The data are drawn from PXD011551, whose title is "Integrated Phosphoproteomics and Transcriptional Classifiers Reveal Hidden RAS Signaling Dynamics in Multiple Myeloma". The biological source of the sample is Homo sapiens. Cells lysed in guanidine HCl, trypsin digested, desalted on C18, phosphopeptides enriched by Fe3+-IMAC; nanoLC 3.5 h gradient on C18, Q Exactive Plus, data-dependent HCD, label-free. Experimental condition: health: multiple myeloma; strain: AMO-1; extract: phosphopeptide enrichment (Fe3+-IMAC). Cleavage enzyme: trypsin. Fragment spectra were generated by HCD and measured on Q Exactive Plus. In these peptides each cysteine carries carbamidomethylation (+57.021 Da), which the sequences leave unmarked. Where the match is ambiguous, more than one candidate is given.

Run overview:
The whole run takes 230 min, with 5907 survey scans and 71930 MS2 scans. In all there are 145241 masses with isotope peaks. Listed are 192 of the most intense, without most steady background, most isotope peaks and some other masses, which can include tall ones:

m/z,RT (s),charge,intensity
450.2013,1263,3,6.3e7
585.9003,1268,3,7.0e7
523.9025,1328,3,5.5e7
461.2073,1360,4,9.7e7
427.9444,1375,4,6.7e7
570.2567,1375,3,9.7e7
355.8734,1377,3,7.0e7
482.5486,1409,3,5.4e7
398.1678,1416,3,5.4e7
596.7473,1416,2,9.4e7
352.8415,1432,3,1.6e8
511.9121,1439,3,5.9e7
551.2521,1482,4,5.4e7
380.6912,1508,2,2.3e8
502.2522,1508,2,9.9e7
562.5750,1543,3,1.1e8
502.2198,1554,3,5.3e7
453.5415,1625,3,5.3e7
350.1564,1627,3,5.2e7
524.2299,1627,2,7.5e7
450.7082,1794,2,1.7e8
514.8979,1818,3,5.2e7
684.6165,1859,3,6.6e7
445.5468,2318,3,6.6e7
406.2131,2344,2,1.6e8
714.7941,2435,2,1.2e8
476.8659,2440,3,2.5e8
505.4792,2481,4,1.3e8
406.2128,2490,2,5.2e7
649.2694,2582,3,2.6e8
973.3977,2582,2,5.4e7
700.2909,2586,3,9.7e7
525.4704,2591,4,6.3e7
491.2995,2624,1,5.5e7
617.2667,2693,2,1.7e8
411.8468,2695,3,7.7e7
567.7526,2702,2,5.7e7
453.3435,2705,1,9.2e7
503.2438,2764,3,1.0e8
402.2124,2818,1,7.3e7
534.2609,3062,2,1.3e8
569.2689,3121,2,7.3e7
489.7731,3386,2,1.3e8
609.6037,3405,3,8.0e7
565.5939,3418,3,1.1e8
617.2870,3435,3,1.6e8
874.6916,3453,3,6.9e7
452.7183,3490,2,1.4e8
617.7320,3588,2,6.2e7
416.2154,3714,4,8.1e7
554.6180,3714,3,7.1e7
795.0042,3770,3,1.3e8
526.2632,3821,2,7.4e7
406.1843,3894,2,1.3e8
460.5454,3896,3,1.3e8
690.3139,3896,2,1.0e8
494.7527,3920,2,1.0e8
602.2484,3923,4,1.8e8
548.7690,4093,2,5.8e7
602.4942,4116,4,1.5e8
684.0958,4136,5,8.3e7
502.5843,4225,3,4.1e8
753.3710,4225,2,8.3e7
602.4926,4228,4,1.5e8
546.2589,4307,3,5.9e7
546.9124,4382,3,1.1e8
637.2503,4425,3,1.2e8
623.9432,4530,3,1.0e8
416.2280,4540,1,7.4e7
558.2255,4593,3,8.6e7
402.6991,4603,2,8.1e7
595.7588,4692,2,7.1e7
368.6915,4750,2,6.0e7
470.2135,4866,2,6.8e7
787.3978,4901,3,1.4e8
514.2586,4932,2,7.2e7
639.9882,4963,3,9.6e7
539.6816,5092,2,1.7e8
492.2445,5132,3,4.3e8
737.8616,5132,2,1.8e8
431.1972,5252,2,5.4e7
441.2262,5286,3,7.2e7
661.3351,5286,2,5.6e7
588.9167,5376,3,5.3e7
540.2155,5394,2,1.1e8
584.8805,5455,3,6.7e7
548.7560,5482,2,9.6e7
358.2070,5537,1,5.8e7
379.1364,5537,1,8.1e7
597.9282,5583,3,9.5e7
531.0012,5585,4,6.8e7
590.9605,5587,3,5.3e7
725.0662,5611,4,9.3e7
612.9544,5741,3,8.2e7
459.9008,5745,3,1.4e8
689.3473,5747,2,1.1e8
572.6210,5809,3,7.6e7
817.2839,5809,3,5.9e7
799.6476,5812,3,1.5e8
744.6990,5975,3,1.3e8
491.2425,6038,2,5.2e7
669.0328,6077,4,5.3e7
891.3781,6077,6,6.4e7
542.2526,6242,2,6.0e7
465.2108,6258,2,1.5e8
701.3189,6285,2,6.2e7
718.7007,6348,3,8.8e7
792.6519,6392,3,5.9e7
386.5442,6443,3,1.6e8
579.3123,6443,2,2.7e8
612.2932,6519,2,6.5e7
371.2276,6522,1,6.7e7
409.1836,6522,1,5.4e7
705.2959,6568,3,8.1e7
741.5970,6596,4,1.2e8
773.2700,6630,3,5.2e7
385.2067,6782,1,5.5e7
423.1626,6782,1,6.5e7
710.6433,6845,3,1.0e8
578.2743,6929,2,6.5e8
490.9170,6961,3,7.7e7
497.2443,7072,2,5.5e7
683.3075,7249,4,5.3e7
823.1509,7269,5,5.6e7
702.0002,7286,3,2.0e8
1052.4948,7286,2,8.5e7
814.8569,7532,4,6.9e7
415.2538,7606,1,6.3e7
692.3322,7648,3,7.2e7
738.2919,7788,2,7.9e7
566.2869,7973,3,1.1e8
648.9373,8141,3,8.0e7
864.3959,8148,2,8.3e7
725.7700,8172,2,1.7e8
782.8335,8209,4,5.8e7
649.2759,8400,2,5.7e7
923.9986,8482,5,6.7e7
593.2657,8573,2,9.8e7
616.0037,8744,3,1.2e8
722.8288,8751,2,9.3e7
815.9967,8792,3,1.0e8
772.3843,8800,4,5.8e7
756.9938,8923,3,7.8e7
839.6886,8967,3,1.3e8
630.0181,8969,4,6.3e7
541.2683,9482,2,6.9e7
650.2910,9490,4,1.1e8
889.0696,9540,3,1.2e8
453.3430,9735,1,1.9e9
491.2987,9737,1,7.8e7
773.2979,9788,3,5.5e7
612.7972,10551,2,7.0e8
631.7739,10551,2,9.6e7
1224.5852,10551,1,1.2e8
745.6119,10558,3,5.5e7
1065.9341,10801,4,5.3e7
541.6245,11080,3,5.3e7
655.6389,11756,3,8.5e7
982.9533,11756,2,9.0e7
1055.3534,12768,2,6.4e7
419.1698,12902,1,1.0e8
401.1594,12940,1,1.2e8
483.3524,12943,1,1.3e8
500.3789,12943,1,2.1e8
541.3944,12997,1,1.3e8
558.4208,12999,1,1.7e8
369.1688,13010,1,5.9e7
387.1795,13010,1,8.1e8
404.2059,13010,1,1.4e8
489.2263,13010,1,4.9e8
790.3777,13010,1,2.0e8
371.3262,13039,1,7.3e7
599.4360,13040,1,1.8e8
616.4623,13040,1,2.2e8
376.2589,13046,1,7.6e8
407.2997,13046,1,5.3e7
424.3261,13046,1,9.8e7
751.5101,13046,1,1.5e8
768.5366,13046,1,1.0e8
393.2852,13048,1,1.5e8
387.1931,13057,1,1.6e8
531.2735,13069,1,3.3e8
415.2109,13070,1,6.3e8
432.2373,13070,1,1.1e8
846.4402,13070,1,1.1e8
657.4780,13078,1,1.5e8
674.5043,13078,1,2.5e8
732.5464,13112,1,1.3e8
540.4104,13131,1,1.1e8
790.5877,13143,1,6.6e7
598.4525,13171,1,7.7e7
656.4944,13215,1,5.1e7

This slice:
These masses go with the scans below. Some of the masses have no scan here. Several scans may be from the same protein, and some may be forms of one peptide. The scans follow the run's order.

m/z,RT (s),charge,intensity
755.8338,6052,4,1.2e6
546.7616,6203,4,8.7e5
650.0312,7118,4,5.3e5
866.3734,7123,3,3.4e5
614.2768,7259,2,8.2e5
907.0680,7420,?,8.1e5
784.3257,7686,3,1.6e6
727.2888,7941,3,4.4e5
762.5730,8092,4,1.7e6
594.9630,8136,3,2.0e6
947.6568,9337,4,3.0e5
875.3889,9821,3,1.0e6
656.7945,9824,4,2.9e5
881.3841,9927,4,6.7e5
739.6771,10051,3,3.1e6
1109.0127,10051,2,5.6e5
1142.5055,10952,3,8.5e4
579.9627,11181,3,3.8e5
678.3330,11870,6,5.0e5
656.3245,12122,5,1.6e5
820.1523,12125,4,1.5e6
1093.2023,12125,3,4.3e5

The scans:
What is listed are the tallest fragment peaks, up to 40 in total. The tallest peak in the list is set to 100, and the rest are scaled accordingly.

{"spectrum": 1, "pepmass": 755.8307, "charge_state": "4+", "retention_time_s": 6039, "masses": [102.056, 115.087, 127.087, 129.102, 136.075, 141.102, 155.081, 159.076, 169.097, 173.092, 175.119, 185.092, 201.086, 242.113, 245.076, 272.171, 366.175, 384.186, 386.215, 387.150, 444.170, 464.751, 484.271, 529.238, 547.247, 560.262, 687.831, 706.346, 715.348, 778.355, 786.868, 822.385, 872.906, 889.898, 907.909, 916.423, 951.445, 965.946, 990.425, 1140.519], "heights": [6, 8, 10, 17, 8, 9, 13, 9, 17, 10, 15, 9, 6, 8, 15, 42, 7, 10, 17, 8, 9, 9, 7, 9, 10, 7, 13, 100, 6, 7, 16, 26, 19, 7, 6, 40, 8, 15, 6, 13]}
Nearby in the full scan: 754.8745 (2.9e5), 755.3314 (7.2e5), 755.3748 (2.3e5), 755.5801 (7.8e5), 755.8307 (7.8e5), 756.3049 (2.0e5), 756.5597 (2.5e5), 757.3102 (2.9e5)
Fragment matches: 175.119 (y_1), 386.215 (y_3), 464.751 (y_7++), 687.831 (y_11++), 159.076 (b_2), 384.186 (b_5), 547.247 (b_6), 990.425 (b_11), 786.868 (y_13-H3PO4++), 822.385 (y_14-H3PO4++), 872.906 (y_15-H3PO4++), 916.423 (y_16-H3PO4++), 965.946 (y_17-H3PO4++), 366.175 (b_5-H2O), 529.238 (b_6-H2O), 242.113 (GPS internal), 387.150 (PSSD internal), 102.056 (imm. E), 136.075 (imm. Y)
Top hit: TGGPAYGPSSDVSTAS[+79.9663]ETESEKREEPNR via the M+2 peak
Confidence: strong, 85%
Source protein: RNA-binding protein FXR2 (FXR2, P51116)

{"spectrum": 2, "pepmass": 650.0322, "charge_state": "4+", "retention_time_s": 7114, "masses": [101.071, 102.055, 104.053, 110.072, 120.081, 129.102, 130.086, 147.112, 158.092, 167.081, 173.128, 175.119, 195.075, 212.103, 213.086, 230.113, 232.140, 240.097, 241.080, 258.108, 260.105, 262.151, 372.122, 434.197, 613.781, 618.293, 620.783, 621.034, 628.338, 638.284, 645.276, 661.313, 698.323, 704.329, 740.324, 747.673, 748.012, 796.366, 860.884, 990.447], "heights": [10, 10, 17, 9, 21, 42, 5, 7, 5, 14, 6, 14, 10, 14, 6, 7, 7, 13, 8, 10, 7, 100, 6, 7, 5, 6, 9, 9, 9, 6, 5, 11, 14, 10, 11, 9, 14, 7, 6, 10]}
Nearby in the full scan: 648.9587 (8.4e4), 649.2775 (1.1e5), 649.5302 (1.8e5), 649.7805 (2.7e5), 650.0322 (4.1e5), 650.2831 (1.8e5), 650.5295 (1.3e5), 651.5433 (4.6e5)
Fragment matches: 175.119 (y_1), 262.151 (y_2), 434.197 (y_4), 638.284 (y_6), 613.781 (y_12++), 258.108 (b_2), 158.092 (y_1-NH3), 240.097 (b_2-H2O), 241.080 (b_2-NH3), 372.122 (b_3-NH3), 101.071 (a_1), 230.113 (a_2), 645.276 (parent-H2O++++), 260.105 (MQ internal), 102.055 (imm. E), 104.053 (imm. M), 120.081 (imm. F)
Top hit: QEMQEVQS[+79.9663]SRSGRGGNFGFGDSR via the M+1 peak
Confidence: very weak, 30%
Next best: QEMQEVQSS[+79.9663]RSGRGGNFGFGDSR via the M+1 peak (very weak, 30%); QEMQEVQSSRS[+79.9663]GRGGNFGFGDSR via the M+1 peak (very weak, 30%)
Source protein: Heterogeneous nuclear ribonucleoproteins A2/B1 (HNRNPA2B1, P22626)

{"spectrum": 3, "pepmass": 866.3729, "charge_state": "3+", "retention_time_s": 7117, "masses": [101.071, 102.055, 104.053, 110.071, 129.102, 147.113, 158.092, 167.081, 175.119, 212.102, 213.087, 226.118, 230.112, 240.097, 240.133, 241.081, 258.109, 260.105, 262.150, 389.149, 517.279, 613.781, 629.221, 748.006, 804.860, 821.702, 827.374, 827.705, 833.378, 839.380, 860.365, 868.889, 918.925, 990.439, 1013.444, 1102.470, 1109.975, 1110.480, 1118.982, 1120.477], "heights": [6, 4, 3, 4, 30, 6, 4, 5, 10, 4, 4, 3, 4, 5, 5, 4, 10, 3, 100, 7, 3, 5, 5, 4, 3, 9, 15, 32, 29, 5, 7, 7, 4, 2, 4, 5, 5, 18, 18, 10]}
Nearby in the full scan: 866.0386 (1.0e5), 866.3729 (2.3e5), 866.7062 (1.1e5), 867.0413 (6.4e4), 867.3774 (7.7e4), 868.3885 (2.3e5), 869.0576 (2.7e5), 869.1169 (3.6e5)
Fragment matches: 175.119 (y_1), 262.150 (y_2), 1013.444 (y_10), 613.781 (y_12++), 258.109 (b_2), 389.149 (b_3), 158.092 (y_1-NH3), 240.097 (b_2-H2O), 241.081 (b_2-NH3), 629.221 (b_5-NH3), 1118.982 (b_21-H3PO4++), 101.071 (a_1), 230.112 (a_2), 833.378 (parent-H3PO4+++), 860.365 (parent-NH3+++), 260.105 (MQ internal), 102.055 (imm. E), 104.053 (imm. M)
Top hit: QEMQEVQSSRS[+79.9663]GRGGNFGFGDSR via the M+1 peak
Confidence: very weak, 35%
Next best: QEMQEVQSS[+79.9663]RSGRGGNFGFGDSR via the M+1 peak (very weak, 30%); QEMQEVQS[+79.9663]SRSGRGGNFGFGDSR via the M+1 peak (very weak, 25%)
Source protein: Heterogeneous nuclear ribonucleoproteins A2/B1 (HNRNPA2B1, P22626)

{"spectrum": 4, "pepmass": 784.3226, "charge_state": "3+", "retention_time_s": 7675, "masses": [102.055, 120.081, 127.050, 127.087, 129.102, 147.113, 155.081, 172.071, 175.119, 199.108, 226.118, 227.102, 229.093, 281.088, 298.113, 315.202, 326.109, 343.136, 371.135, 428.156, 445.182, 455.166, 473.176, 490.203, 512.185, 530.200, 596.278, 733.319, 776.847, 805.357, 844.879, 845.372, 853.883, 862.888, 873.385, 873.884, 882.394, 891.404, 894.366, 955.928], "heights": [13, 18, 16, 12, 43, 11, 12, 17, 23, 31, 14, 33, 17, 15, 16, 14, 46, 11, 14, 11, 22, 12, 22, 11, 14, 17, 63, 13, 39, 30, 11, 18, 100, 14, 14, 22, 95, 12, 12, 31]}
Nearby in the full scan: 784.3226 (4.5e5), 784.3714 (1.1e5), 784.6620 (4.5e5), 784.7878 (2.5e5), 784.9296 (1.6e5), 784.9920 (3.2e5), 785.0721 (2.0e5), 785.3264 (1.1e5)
Fragment matches: 175.119 (y_1), 596.278 (y_6), 172.071 (b_3), 229.093 (b_4), 343.136 (b_5), 490.203 (b_6), 894.366 (y_10-H3PO4), 776.847 (y_16-H3PO4++), 805.357 (y_17-H3PO4++), 853.883 (y_18-H3PO4++), 882.394 (y_19-H3PO4++), 955.928 (y_20-H3PO4++), 326.109 (b_5-NH3), 473.176 (b_6-NH3), 530.200 (b_7-NH3), 127.087 (GP-CO internal), 155.081 (GP internal), 120.081 (imm. F)
Top hit: GGGGNFGPGPGSNFRGGS[+79.9663]DGYGSGR
Confidence: moderate, 75%
Next best: GGGGNFGPGPGS[+79.9663]NFRGGSDGYGSGR (very weak, 10%)
Source protein: Heterogeneous nuclear ribonucleoproteins A2/B1 (HNRNPA2B1, P22626)

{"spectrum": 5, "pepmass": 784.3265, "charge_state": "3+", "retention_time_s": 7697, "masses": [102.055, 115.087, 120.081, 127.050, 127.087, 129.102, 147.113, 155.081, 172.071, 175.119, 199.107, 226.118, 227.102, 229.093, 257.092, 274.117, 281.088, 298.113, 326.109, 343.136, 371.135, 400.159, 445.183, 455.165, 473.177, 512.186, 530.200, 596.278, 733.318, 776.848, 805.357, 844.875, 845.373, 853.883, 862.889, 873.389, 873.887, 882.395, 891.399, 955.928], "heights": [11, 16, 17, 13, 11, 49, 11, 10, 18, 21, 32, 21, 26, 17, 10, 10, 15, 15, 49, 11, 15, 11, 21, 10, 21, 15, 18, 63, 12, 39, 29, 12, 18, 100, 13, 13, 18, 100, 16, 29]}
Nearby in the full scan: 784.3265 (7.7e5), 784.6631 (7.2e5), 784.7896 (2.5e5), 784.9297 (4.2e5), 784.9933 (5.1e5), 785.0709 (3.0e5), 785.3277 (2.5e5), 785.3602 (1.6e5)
Fragment matches: 175.119 (y_1), 596.278 (y_6), 172.071 (b_3), 229.093 (b_4), 343.136 (b_5), 776.848 (y_16-H3PO4++), 805.357 (y_17-H3PO4++), 853.883 (y_18-H3PO4++), 882.395 (y_19-H3PO4++), 955.928 (y_20-H3PO4++), 326.109 (b_5-NH3), 473.177 (b_6-NH3), 530.200 (b_7-NH3), 127.087 (GP-CO internal), 155.081 (GP internal), 120.081 (imm. F)
Top hit: GGGGNFGPGPGSNFRGGS[+79.9663]DGYGSGR
Confidence: weak, 55%
Next best: GGGGNFGPGPGS[+79.9663]NFRGGSDGYGSGR (very weak, 30%)
Source protein: Heterogeneous nuclear ribonucleoproteins A2/B1 (HNRNPA2B1, P22626)

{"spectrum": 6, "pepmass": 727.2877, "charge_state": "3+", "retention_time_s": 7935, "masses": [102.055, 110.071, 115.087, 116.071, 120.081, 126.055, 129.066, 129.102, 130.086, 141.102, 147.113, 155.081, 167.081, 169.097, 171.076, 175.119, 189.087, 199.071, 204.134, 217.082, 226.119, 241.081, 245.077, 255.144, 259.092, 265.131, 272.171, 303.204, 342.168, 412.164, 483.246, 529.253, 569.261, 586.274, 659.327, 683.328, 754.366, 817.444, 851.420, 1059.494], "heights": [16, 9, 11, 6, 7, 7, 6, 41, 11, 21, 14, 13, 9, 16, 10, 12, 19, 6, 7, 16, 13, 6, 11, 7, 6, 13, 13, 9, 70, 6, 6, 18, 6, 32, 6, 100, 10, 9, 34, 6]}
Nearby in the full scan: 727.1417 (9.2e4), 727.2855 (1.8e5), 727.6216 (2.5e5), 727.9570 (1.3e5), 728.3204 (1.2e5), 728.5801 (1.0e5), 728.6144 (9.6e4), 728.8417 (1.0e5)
Fragment matches: 175.119 (y_1), 272.171 (y_2), 529.253 (y_4), 265.131 (y_4++), 586.274 (y_5), 683.328 (y_6), 342.168 (y_6++), 754.366 (y_7), 851.420 (y_8), 217.082 (b_2), 255.144 (y_2-NH3), 199.071 (b_2-H2O), 189.087 (a_2), 129.066 (AG internal), 141.102 (PA-CO internal), 155.081 (PG internal), 169.097 (PA internal), 226.119 (APG internal), 241.081 (EE-H2O internal), 245.077 (ED internal), 259.092 (EE internal), 412.164 (PGPC internal), 102.055 (imm. E)
Top hit: SEDEDSLEEAGS[+79.9663]PAPGPCPR
Confidence: moderate, 80%
Next best: SEDEDS[+79.9663]LEEAGSPAPGPCPR (very weak, 5%)
Source protein: Kelch domain-containing protein 4 (KLHDC4, Q8TBB5)

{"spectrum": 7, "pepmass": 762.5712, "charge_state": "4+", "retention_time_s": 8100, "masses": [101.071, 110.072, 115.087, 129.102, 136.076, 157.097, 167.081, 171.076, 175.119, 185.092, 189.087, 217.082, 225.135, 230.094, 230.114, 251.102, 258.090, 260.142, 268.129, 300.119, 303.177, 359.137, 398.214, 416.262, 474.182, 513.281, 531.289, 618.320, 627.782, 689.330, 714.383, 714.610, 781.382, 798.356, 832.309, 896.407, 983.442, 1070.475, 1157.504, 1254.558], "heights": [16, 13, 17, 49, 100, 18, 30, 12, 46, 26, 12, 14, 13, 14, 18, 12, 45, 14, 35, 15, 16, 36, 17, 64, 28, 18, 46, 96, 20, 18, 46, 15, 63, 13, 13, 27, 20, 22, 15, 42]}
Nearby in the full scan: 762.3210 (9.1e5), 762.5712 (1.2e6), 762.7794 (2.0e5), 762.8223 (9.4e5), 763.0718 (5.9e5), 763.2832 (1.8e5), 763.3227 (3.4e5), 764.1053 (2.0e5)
Fragment matches: 175.119 (y_1), 303.177 (y_2), 416.262 (y_3), 531.289 (y_4), 618.320 (y_5), 781.382 (y_6), 896.407 (y_7), 983.442 (y_8), 1070.475 (y_9), 1157.504 (y_10), 1254.558 (y_11), 627.782 (y_11++), 260.142 (b_2), 513.281 (y_4-H2O), 689.330 (b_7-H3PO4), 157.097 (PS-CO internal), 167.081 (PS-H2O internal), 171.076 (TS-H2O internal), 185.092 (PS internal), 189.087 (TS internal), 217.082 (SE internal), 230.094 (PC-CO internal), 230.114 (TQ internal), 251.102 (YS internal), 258.090 (PC internal), 359.137 (PCT internal), 474.182 (PSSSD internal), 101.071 (imm. Q), 136.076 (imm. Y)
Top hit: MKS[+79.9663]SSSVTTSETQPCTPSSSDYSDLQR via the M+1 peak
Confidence: very weak, 20%
Next best: MKSS[+79.9663]SSVTTSETQPCTPSSSDYSDLQR via the M+1 peak (very weak, 15%); MKSSS[+79.9663]SVTTSETQPCTPSSSDYSDLQR via the M+1 peak (very weak, 15%); MKSSSS[+79.9663]VTTSETQPCTPSSSDYSDLQR via the M+1 peak (very weak, 15%)
Source protein: Vasodilator-stimulated phosphoprotein (VASP, P50552), if the peptide is right

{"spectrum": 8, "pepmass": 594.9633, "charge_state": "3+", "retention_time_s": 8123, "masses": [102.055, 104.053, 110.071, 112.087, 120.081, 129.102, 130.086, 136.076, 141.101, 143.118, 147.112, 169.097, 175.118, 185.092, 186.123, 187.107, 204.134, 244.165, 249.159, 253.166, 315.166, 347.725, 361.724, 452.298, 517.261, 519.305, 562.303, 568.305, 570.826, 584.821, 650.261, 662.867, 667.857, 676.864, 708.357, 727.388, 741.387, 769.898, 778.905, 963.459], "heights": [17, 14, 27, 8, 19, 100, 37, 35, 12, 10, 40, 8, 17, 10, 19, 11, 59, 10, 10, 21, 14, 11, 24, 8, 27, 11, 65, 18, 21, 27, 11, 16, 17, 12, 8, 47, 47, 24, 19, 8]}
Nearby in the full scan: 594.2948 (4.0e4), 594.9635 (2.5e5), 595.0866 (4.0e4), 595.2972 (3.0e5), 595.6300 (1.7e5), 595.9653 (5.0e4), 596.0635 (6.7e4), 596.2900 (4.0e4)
Fragment matches: 147.112 (y_1), 204.134 (y_2), 517.261 (y_5), 963.459 (y_9), 129.102 (y_1-H2O), 130.086 (y_1-NH3), 186.123 (y_2-H2O), 187.107 (y_2-NH3), 315.166 (y_3-H2O), 708.357 (y_13-H3PO4++), 253.166 (b_2-NH3), 452.298 (b_4-H3PO4), 361.724 (b_6-H3PO4++), 519.305 (b_9-H3PO4++), 584.821 (b_10-H3PO4++), 676.864 (b_12-H3PO4++), 741.387 (b_13-H3PO4++), 769.898 (b_14-H3PO4++), 562.303 (parent-H3PO4+++), 141.101 (PA-CO internal), 169.097 (PA internal), 185.092 (PS internal), 102.055 (imm. E), 104.053 (imm. M), 112.087 (imm. R-NH3), 120.081 (imm. F)
Top hit: LRLS[+79.9663]NRPAFMPSEGK
Confidence: strong, 85%
Next best: LRIS[+79.9663]NRPAFMPSEGK (very weak, 10%)
Source protein: Alpha-actinin-4 (ACTN4, O43707) (or a close relative)

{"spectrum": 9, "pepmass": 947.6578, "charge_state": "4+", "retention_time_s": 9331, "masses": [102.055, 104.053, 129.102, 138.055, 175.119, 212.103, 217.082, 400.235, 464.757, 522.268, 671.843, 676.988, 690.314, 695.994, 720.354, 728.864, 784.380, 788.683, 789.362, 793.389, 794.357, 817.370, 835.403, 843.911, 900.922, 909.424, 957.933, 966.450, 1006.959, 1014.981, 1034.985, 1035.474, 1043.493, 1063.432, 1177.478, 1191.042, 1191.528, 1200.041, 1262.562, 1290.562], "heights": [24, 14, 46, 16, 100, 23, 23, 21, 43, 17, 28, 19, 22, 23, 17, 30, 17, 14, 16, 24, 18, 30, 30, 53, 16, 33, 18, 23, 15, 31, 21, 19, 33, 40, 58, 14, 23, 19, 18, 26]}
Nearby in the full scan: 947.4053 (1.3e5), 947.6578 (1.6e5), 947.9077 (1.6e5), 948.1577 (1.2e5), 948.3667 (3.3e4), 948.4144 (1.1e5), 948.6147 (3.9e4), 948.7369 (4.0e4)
Fragment matches: 175.119 (y_1), 400.235 (y_6++), 464.757 (y_7++), 522.268 (y_8++), 671.843 (y_11++), 728.864 (y_12++), 793.389 (y_13++), 843.911 (y_14++), 909.424 (y_15++), 966.450 (y_16++), 1014.981 (y_17++), 676.988 (y_17+++), 1043.493 (y_18++), 695.994 (y_18+++), 217.082 (b_2), 817.370 (b_7), 1063.432 (b_9), 1177.478 (b_11), 1290.562 (b_12), 720.354 (y_12-NH3++), 784.380 (y_13-H2O++), 835.403 (y_14-NH3++), 900.922 (y_15-NH3++), 957.933 (y_16-NH3++), 1034.985 (y_18-NH3++), 1200.041 (y_21-H3PO4++), 1262.562 (a_12), 212.103 (PN internal), 102.055 (imm. E), 104.053 (imm. M)
Top hit: TDEDRTVMDGGLES[+79.9663]DGPNMTENGLEDESRPQRR via the M+1 peak
Confidence: very strong, 99%
Source protein: RNA-binding protein FXR2 (FXR2, P51116)

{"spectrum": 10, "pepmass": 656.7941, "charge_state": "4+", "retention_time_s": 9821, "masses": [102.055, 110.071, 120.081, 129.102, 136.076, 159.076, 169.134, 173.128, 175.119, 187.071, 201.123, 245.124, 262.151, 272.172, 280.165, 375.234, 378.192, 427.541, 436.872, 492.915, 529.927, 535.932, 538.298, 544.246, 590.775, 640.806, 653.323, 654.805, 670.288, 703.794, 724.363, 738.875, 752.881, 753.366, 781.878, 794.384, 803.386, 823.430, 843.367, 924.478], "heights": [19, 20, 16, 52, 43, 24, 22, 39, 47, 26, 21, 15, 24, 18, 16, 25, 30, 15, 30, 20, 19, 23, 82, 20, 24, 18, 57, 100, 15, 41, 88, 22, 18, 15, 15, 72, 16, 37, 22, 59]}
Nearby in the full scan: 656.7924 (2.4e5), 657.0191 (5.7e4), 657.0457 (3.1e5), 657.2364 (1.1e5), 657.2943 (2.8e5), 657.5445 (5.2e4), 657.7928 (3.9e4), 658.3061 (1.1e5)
Fragment matches: 175.119 (y_1), 262.151 (y_2), 375.234 (y_3), 538.298 (y_4), 653.323 (y_5), 724.363 (y_6), 823.430 (y_7), 924.478 (y_8), 544.246 (b_5), 245.124 (y_2-NH3), 670.288 (b_7-H3PO4), 703.794 (b_13-H3PO4++), 159.076 (AD-CO internal), 173.128 (VT-CO internal), 187.071 (AD internal), 201.123 (VT internal), 136.076 (imm. Y)
Top hit: GNRTDGS[+79.9663]IS[+79.9663]GDRQPVTVADYISR
Confidence: strong, 95%
Source protein: RNA-binding protein FXR2 (FXR2, P51116)

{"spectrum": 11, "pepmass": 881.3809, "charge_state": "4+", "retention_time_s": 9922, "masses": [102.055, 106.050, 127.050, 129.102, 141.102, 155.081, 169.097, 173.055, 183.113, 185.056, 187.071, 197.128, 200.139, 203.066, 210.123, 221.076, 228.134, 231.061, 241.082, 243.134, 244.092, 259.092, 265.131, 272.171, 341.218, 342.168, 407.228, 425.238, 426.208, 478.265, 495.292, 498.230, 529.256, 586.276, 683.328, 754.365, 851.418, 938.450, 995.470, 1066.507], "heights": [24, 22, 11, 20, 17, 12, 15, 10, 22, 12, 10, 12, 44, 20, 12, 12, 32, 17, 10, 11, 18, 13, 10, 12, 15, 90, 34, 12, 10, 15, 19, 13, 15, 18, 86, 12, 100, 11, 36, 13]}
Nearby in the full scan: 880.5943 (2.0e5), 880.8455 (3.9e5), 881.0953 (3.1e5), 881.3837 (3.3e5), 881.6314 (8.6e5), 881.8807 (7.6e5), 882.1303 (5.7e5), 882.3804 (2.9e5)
Fragment matches: 272.171 (y_2), 529.256 (y_4), 265.131 (y_4++), 586.276 (y_5), 683.328 (y_6), 342.168 (y_6++), 754.365 (y_7), 851.418 (y_8), 426.208 (y_8++), 938.450 (y_9), 995.470 (y_10), 1066.507 (y_11), 228.134 (b_2), 341.218 (b_3), 210.123 (b_2-H2O), 425.238 (b_4-NH3), 495.292 (b_5-H2O), 200.139 (a_2), 141.102 (AP-CO internal), 155.081 (PG internal), 169.097 (AP internal), 241.082 (EE-H2O internal), 243.134 (LE internal), 259.092 (EE internal), 102.055 (imm. E)
Top hit: QVLTAPGS[+79.9663]AGQPRSEDEDS[+79.9663]LEEAGSPAPGPCPR
Confidence: very weak, 30%
Next best: QVLTAPGS[+79.9663]AGQPRS[+79.9663]EDEDSLEEAGSPAPGPCPR (very weak, 30%); QVLTAPGSAGQPRS[+79.9663]EDEDS[+79.9663]LEEAGSPAPGPCPR (very weak, 20%)
Source protein: Kelch domain-containing protein 4 (KLHDC4, Q8TBB5), if the peptide is right

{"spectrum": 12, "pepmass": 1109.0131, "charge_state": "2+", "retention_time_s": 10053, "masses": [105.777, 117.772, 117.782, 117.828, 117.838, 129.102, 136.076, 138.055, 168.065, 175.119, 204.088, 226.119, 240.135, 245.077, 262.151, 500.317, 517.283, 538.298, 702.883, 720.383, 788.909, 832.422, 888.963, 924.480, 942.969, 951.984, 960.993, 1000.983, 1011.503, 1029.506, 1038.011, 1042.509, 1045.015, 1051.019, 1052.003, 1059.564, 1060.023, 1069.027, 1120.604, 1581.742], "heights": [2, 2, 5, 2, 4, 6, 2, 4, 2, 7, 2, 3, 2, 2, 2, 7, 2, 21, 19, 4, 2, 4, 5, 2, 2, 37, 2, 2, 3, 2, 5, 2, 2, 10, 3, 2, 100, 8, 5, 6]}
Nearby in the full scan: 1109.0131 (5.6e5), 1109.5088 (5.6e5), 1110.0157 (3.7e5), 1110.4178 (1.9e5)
Compared with scan 10, this peptide measures about 407.14 Da lighter. The peaks in common include scan 10's y_1, y_2, y_4 and y_8.
Fragment matches: 175.119 (y_1), 262.151 (y_2), 538.298 (y_4), 924.480 (y_8), 1120.604 (y_10), 702.883 (y_12++), 788.909 (y_14++), 832.422 (y_15++), 888.963 (y_16++), 1000.983 (y_18++), 951.984 (y_18-H3PO4++), 1581.742 (b_16-H3PO4), 1060.023 (parent-H3PO4++), 226.119 (QP internal), 136.076 (imm. Y)
Top hit: TDGS[+79.9663]ISGDRQPVTVADYISR
Confidence: strong, 95%
Next best: T[+79.9663]DGSISGDRQPVTVADYISR (very weak, 5%)
Source protein: RNA-binding protein FXR2 (FXR2, P51116)

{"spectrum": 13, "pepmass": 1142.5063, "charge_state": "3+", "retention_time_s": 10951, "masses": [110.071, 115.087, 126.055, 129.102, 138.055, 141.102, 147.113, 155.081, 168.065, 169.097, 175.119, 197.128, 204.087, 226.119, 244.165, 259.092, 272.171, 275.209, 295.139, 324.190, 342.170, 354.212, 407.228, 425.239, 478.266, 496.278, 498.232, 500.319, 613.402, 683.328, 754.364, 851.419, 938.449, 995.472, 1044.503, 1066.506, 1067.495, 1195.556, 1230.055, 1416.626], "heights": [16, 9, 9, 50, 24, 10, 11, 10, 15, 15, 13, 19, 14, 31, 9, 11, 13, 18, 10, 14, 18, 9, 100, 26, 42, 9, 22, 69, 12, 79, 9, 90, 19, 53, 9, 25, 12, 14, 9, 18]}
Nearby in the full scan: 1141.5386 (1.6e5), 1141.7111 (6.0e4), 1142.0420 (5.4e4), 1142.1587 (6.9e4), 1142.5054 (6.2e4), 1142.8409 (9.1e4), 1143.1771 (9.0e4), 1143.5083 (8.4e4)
Fragment matches: 175.119 (y_1), 272.171 (y_2), 683.328 (y_6), 342.170 (y_6++), 754.364 (y_7), 851.419 (y_8), 938.449 (y_9), 995.472 (y_10), 1066.506 (y_11), 1195.556 (y_12), 324.190 (b_3), 425.239 (b_4), 496.278 (b_5), 1416.626 (y_28-H3PO4++), 407.228 (b_4-H2O), 478.266 (b_5-H2O), 141.102 (AP-CO internal), 155.081 (PG internal), 169.097 (AP internal), 226.119 (QP internal), 259.092 (EE internal)
Top hit: [-17.0265]-QVLTAPGS[+79.9663]AGQPRSEDEDSLEEAGSPAPGPCPR
Confidence: very weak, 35%
Next best: [-17.0265]-QVLTAPGSAGQPRS[+79.9663]EDEDSLEEAGSPAPGPCPR (very weak, 25%); [-17.0265]-QVLTAPGSAGQPRSEDEDS[+79.9663]LEEAGSPAPGPCPR (very weak, 25%)
Source protein: Kelch domain-containing protein 4 (KLHDC4, Q8TBB5)

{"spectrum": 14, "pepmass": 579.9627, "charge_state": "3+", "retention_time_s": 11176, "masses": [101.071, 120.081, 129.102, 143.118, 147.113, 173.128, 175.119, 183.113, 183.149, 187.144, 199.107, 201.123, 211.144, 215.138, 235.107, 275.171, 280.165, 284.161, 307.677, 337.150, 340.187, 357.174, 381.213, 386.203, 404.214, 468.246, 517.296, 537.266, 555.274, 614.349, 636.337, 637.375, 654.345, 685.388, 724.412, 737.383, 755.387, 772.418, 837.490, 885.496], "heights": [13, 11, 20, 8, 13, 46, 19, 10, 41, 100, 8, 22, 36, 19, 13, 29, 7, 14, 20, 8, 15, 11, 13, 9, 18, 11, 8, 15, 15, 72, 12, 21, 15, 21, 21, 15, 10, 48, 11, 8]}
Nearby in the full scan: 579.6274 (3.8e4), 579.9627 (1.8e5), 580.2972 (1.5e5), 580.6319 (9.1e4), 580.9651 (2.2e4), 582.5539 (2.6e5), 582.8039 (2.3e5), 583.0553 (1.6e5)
Fragment matches: 147.113 (y_1), 275.171 (y_3), 404.214 (y_4), 517.296 (y_5), 614.349 (y_6), 307.677 (y_6++), 685.388 (y_7), 772.418 (y_8), 885.496 (y_9), 201.123 (b_2), 129.102 (y_1-H2O), 386.203 (y_4-H2O), 183.113 (b_2-H2O), 357.174 (b_4-H3PO4), 555.274 (b_6-H3PO4), 654.345 (b_7-H3PO4), 755.387 (b_8-H3PO4), 173.128 (a_2), 183.149 (PL-CO internal), 187.144 (TL-CO internal), 199.107 (PT internal), 211.144 (PL internal), 215.138 (TL internal), 340.187 (PLE internal), 468.246 (PLEGA internal)
Top hit: SLSS[+79.9663]PTVTLSAPLEGAK
Confidence: moderate, 65%
Next best: SLS[+79.9663]SPTVTLSAPLEGAK (very weak, 15%); SLSSPT[+79.9663]VTLSAPLEGAK (very weak, 10%); S[+79.9663]LSSPTVTLSAPLEGAK (very weak, 5%)
Source protein: E3 ubiquitin-protein ligase NEDD4-like (NEDD4L, Q96PU5)

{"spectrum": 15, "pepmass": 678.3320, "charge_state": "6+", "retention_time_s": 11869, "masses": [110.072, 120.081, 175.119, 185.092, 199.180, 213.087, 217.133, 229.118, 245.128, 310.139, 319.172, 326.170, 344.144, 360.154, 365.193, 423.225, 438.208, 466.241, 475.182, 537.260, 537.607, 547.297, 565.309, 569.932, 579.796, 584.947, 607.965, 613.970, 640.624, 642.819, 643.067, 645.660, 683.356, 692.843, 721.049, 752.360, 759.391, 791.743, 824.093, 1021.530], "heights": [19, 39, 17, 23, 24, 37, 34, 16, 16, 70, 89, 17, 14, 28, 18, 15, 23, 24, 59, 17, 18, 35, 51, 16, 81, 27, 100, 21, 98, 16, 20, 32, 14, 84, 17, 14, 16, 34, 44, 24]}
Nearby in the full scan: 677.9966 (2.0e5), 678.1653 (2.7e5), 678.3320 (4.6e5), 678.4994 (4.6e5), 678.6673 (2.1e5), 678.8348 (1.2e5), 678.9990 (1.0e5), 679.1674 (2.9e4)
Fragment matches: 175.119 (y_1), 319.172 (y_3), 579.796 (y_10++), 692.843 (y_12++), 569.932 (y_14+++), 640.624 (y_16+++), 365.193 (b_3), 466.241 (b_4), 565.309 (b_5), 1021.530 (b_9), 547.297 (b_5-H2O), 185.092 (DP-CO internal), 213.087 (DP internal), 217.133 (PF-CO internal), 229.118 (LD internal), 245.128 (PF internal), 310.139 (DPP internal), 326.170 (PDL internal), 344.144 (LDD internal), 360.154 (DPF internal), 423.225 (PPDL internal), 475.182 (DDPF internal), 110.072 (imm. H), 120.081 (imm. F)
Top hit: INHTVILDDPFDDPPDLLIPDRS[+79.9663]PEPTREQLDSGR via the M+2 peak
Confidence: strong, 90%
Source protein: Peptidyl-prolyl cis-trans isomerase-like 4 (PPIL4, Q8WUA2)

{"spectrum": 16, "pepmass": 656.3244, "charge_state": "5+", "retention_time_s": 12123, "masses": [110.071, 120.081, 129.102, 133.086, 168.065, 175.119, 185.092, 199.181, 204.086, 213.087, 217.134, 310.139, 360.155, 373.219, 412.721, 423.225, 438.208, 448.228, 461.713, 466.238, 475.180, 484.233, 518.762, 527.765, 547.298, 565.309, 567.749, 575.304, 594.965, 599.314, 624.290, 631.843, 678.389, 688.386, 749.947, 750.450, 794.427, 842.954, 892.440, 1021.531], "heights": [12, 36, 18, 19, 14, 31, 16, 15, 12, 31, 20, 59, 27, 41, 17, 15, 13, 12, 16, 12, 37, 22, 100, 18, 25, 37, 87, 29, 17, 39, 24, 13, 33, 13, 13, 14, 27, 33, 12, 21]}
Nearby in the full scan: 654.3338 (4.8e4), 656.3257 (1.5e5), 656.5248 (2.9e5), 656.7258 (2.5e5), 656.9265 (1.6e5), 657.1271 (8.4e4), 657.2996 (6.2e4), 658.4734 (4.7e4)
Fragment matches: 175.119 (y_1), 373.219 (y_3), 599.314 (y_5), 461.713 (y_7++), 567.749 (y_9++), 624.290 (y_10++), 594.965 (y_15+++), 466.238 (b_4), 565.309 (b_5), 678.389 (b_6), 1021.531 (b_9), 412.721 (y_7-H3PO4++), 518.762 (y_9-H3PO4++), 575.304 (y_10-H3PO4++), 631.843 (y_11-H3PO4++), 688.386 (y_12-H3PO4++), 794.427 (y_14-H3PO4++), 842.954 (y_15-H3PO4++), 448.228 (b_4-H2O), 547.298 (b_5-H2O), 185.092 (DP-CO internal), 213.087 (DP internal), 310.139 (DPP internal), 360.155 (DPF internal), 423.225 (PPDL internal), 475.180 (DDPF internal), 110.071 (imm. H), 120.081 (imm. F)
Top hit: INHTVILDDPFDDPPDLLIPDRS[+79.9663]PEPTR
Confidence: very strong, 99%
Source protein: Peptidyl-prolyl cis-trans isomerase-like 4 (PPIL4, Q8WUA2)

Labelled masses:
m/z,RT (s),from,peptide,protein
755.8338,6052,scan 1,TGGPAYGPSSDVSTAS[+79.9663]ETESEKREEPNR via the M+2 peak,FXR2
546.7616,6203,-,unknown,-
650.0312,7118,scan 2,QEMQEVQS[+79.9663]SRSGRGGNFGFGDSR via the M+1 peak (site uncertain),HNRNPA2B1
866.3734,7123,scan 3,QEMQEVQSSRS[+79.9663]GRGGNFGFGDSR via the M+1 peak (site uncertain),HNRNPA2B1
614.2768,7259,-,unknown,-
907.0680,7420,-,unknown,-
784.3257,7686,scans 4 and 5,GGGGNFGPGPGSNFRGGS[+79.9663]DGYGSGR (site uncertain),HNRNPA2B1
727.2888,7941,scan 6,SEDEDSLEEAGS[+79.9663]PAPGPCPR (site uncertain),KLHDC4
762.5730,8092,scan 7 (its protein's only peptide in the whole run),MKS[+79.9663]SSSVTTSETQPCTPSSSDYSDLQR via the M+1 peak (only a guess),"VASP, if the peptide is right (rests on one peptide)"
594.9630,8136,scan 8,LRLS[+79.9663]NRPAFMPSEGK,ACTN4 (or a close relative)
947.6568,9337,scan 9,TDEDRTVMDGGLES[+79.9663]DGPNMTENGLEDESRPQRR via the M+1 peak,FXR2
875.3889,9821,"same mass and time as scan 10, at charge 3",GNRTDGS[+79.9663]IS[+79.9663]GDRQPVTVADYISR,FXR2
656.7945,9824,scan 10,GNRTDGS[+79.9663]IS[+79.9663]GDRQPVTVADYISR,FXR2
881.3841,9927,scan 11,QVLTAPGS[+79.9663]AGQPRSEDEDS[+79.9663]LEEAGSPAPGPCPR (only a guess),"KLHDC4, if the peptide is right"
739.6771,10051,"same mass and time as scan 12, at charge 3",TDGS[+79.9663]ISGDRQPVTVADYISR (site uncertain),FXR2
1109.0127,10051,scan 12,TDGS[+79.9663]ISGDRQPVTVADYISR (site uncertain),FXR2
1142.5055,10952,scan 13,[-17.0265]-QVLTAPGS[+79.9663]AGQPRSEDEDSLEEAGSPAPGPCPR (site uncertain),KLHDC4
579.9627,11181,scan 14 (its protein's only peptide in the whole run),SLSS[+79.9663]PTVTLSAPLEGAK (site uncertain),NEDD4L (rests on one peptide)
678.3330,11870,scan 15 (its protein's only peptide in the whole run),INHTVILDDPFDDPPDLLIPDRS[+79.9663]PEPTREQLDSGR via the M+2 peak,PPIL4 (rests on one peptide)
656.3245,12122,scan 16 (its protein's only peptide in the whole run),INHTVILDDPFDDPPDLLIPDRS[+79.9663]PEPTR,PPIL4 (rests on one peptide)
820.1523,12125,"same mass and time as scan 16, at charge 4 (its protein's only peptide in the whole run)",INHTVILDDPFDDPPDLLIPDRS[+79.9663]PEPTR,PPIL4 (rests on one peptide)
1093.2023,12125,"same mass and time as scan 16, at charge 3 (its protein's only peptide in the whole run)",INHTVILDDPFDDPPDLLIPDRS[+79.9663]PEPTR,PPIL4 (rests on one peptide)

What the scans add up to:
- Scans 1, 9, 10 and 12: 4 peptides of RNA-binding protein FXR2 (FXR2, P51116). These scans cover residues 438-465, 553-585 and 595-617 of its 673 residues.
- Scans 2, 3, 4 and 5: 2 peptides of Heterogeneous nuclear ribonucleoproteins A2/B1 (HNRNPA2B1, P22626). These scans cover residues 191-238 of its 353 residues.
- Scans 6 and 13: 2 peptides of Kelch domain-containing protein 4 (KLHDC4, Q8TBB5). These scans cover residues 400-432 of its 520 residues. Scan 11 may belong here too.
- Scans 15 and 16: 2 peptides of Peptidyl-prolyl cis-trans isomerase-like 4 (PPIL4, Q8WUA2). These scans cover residues 156-190 of its 492 residues.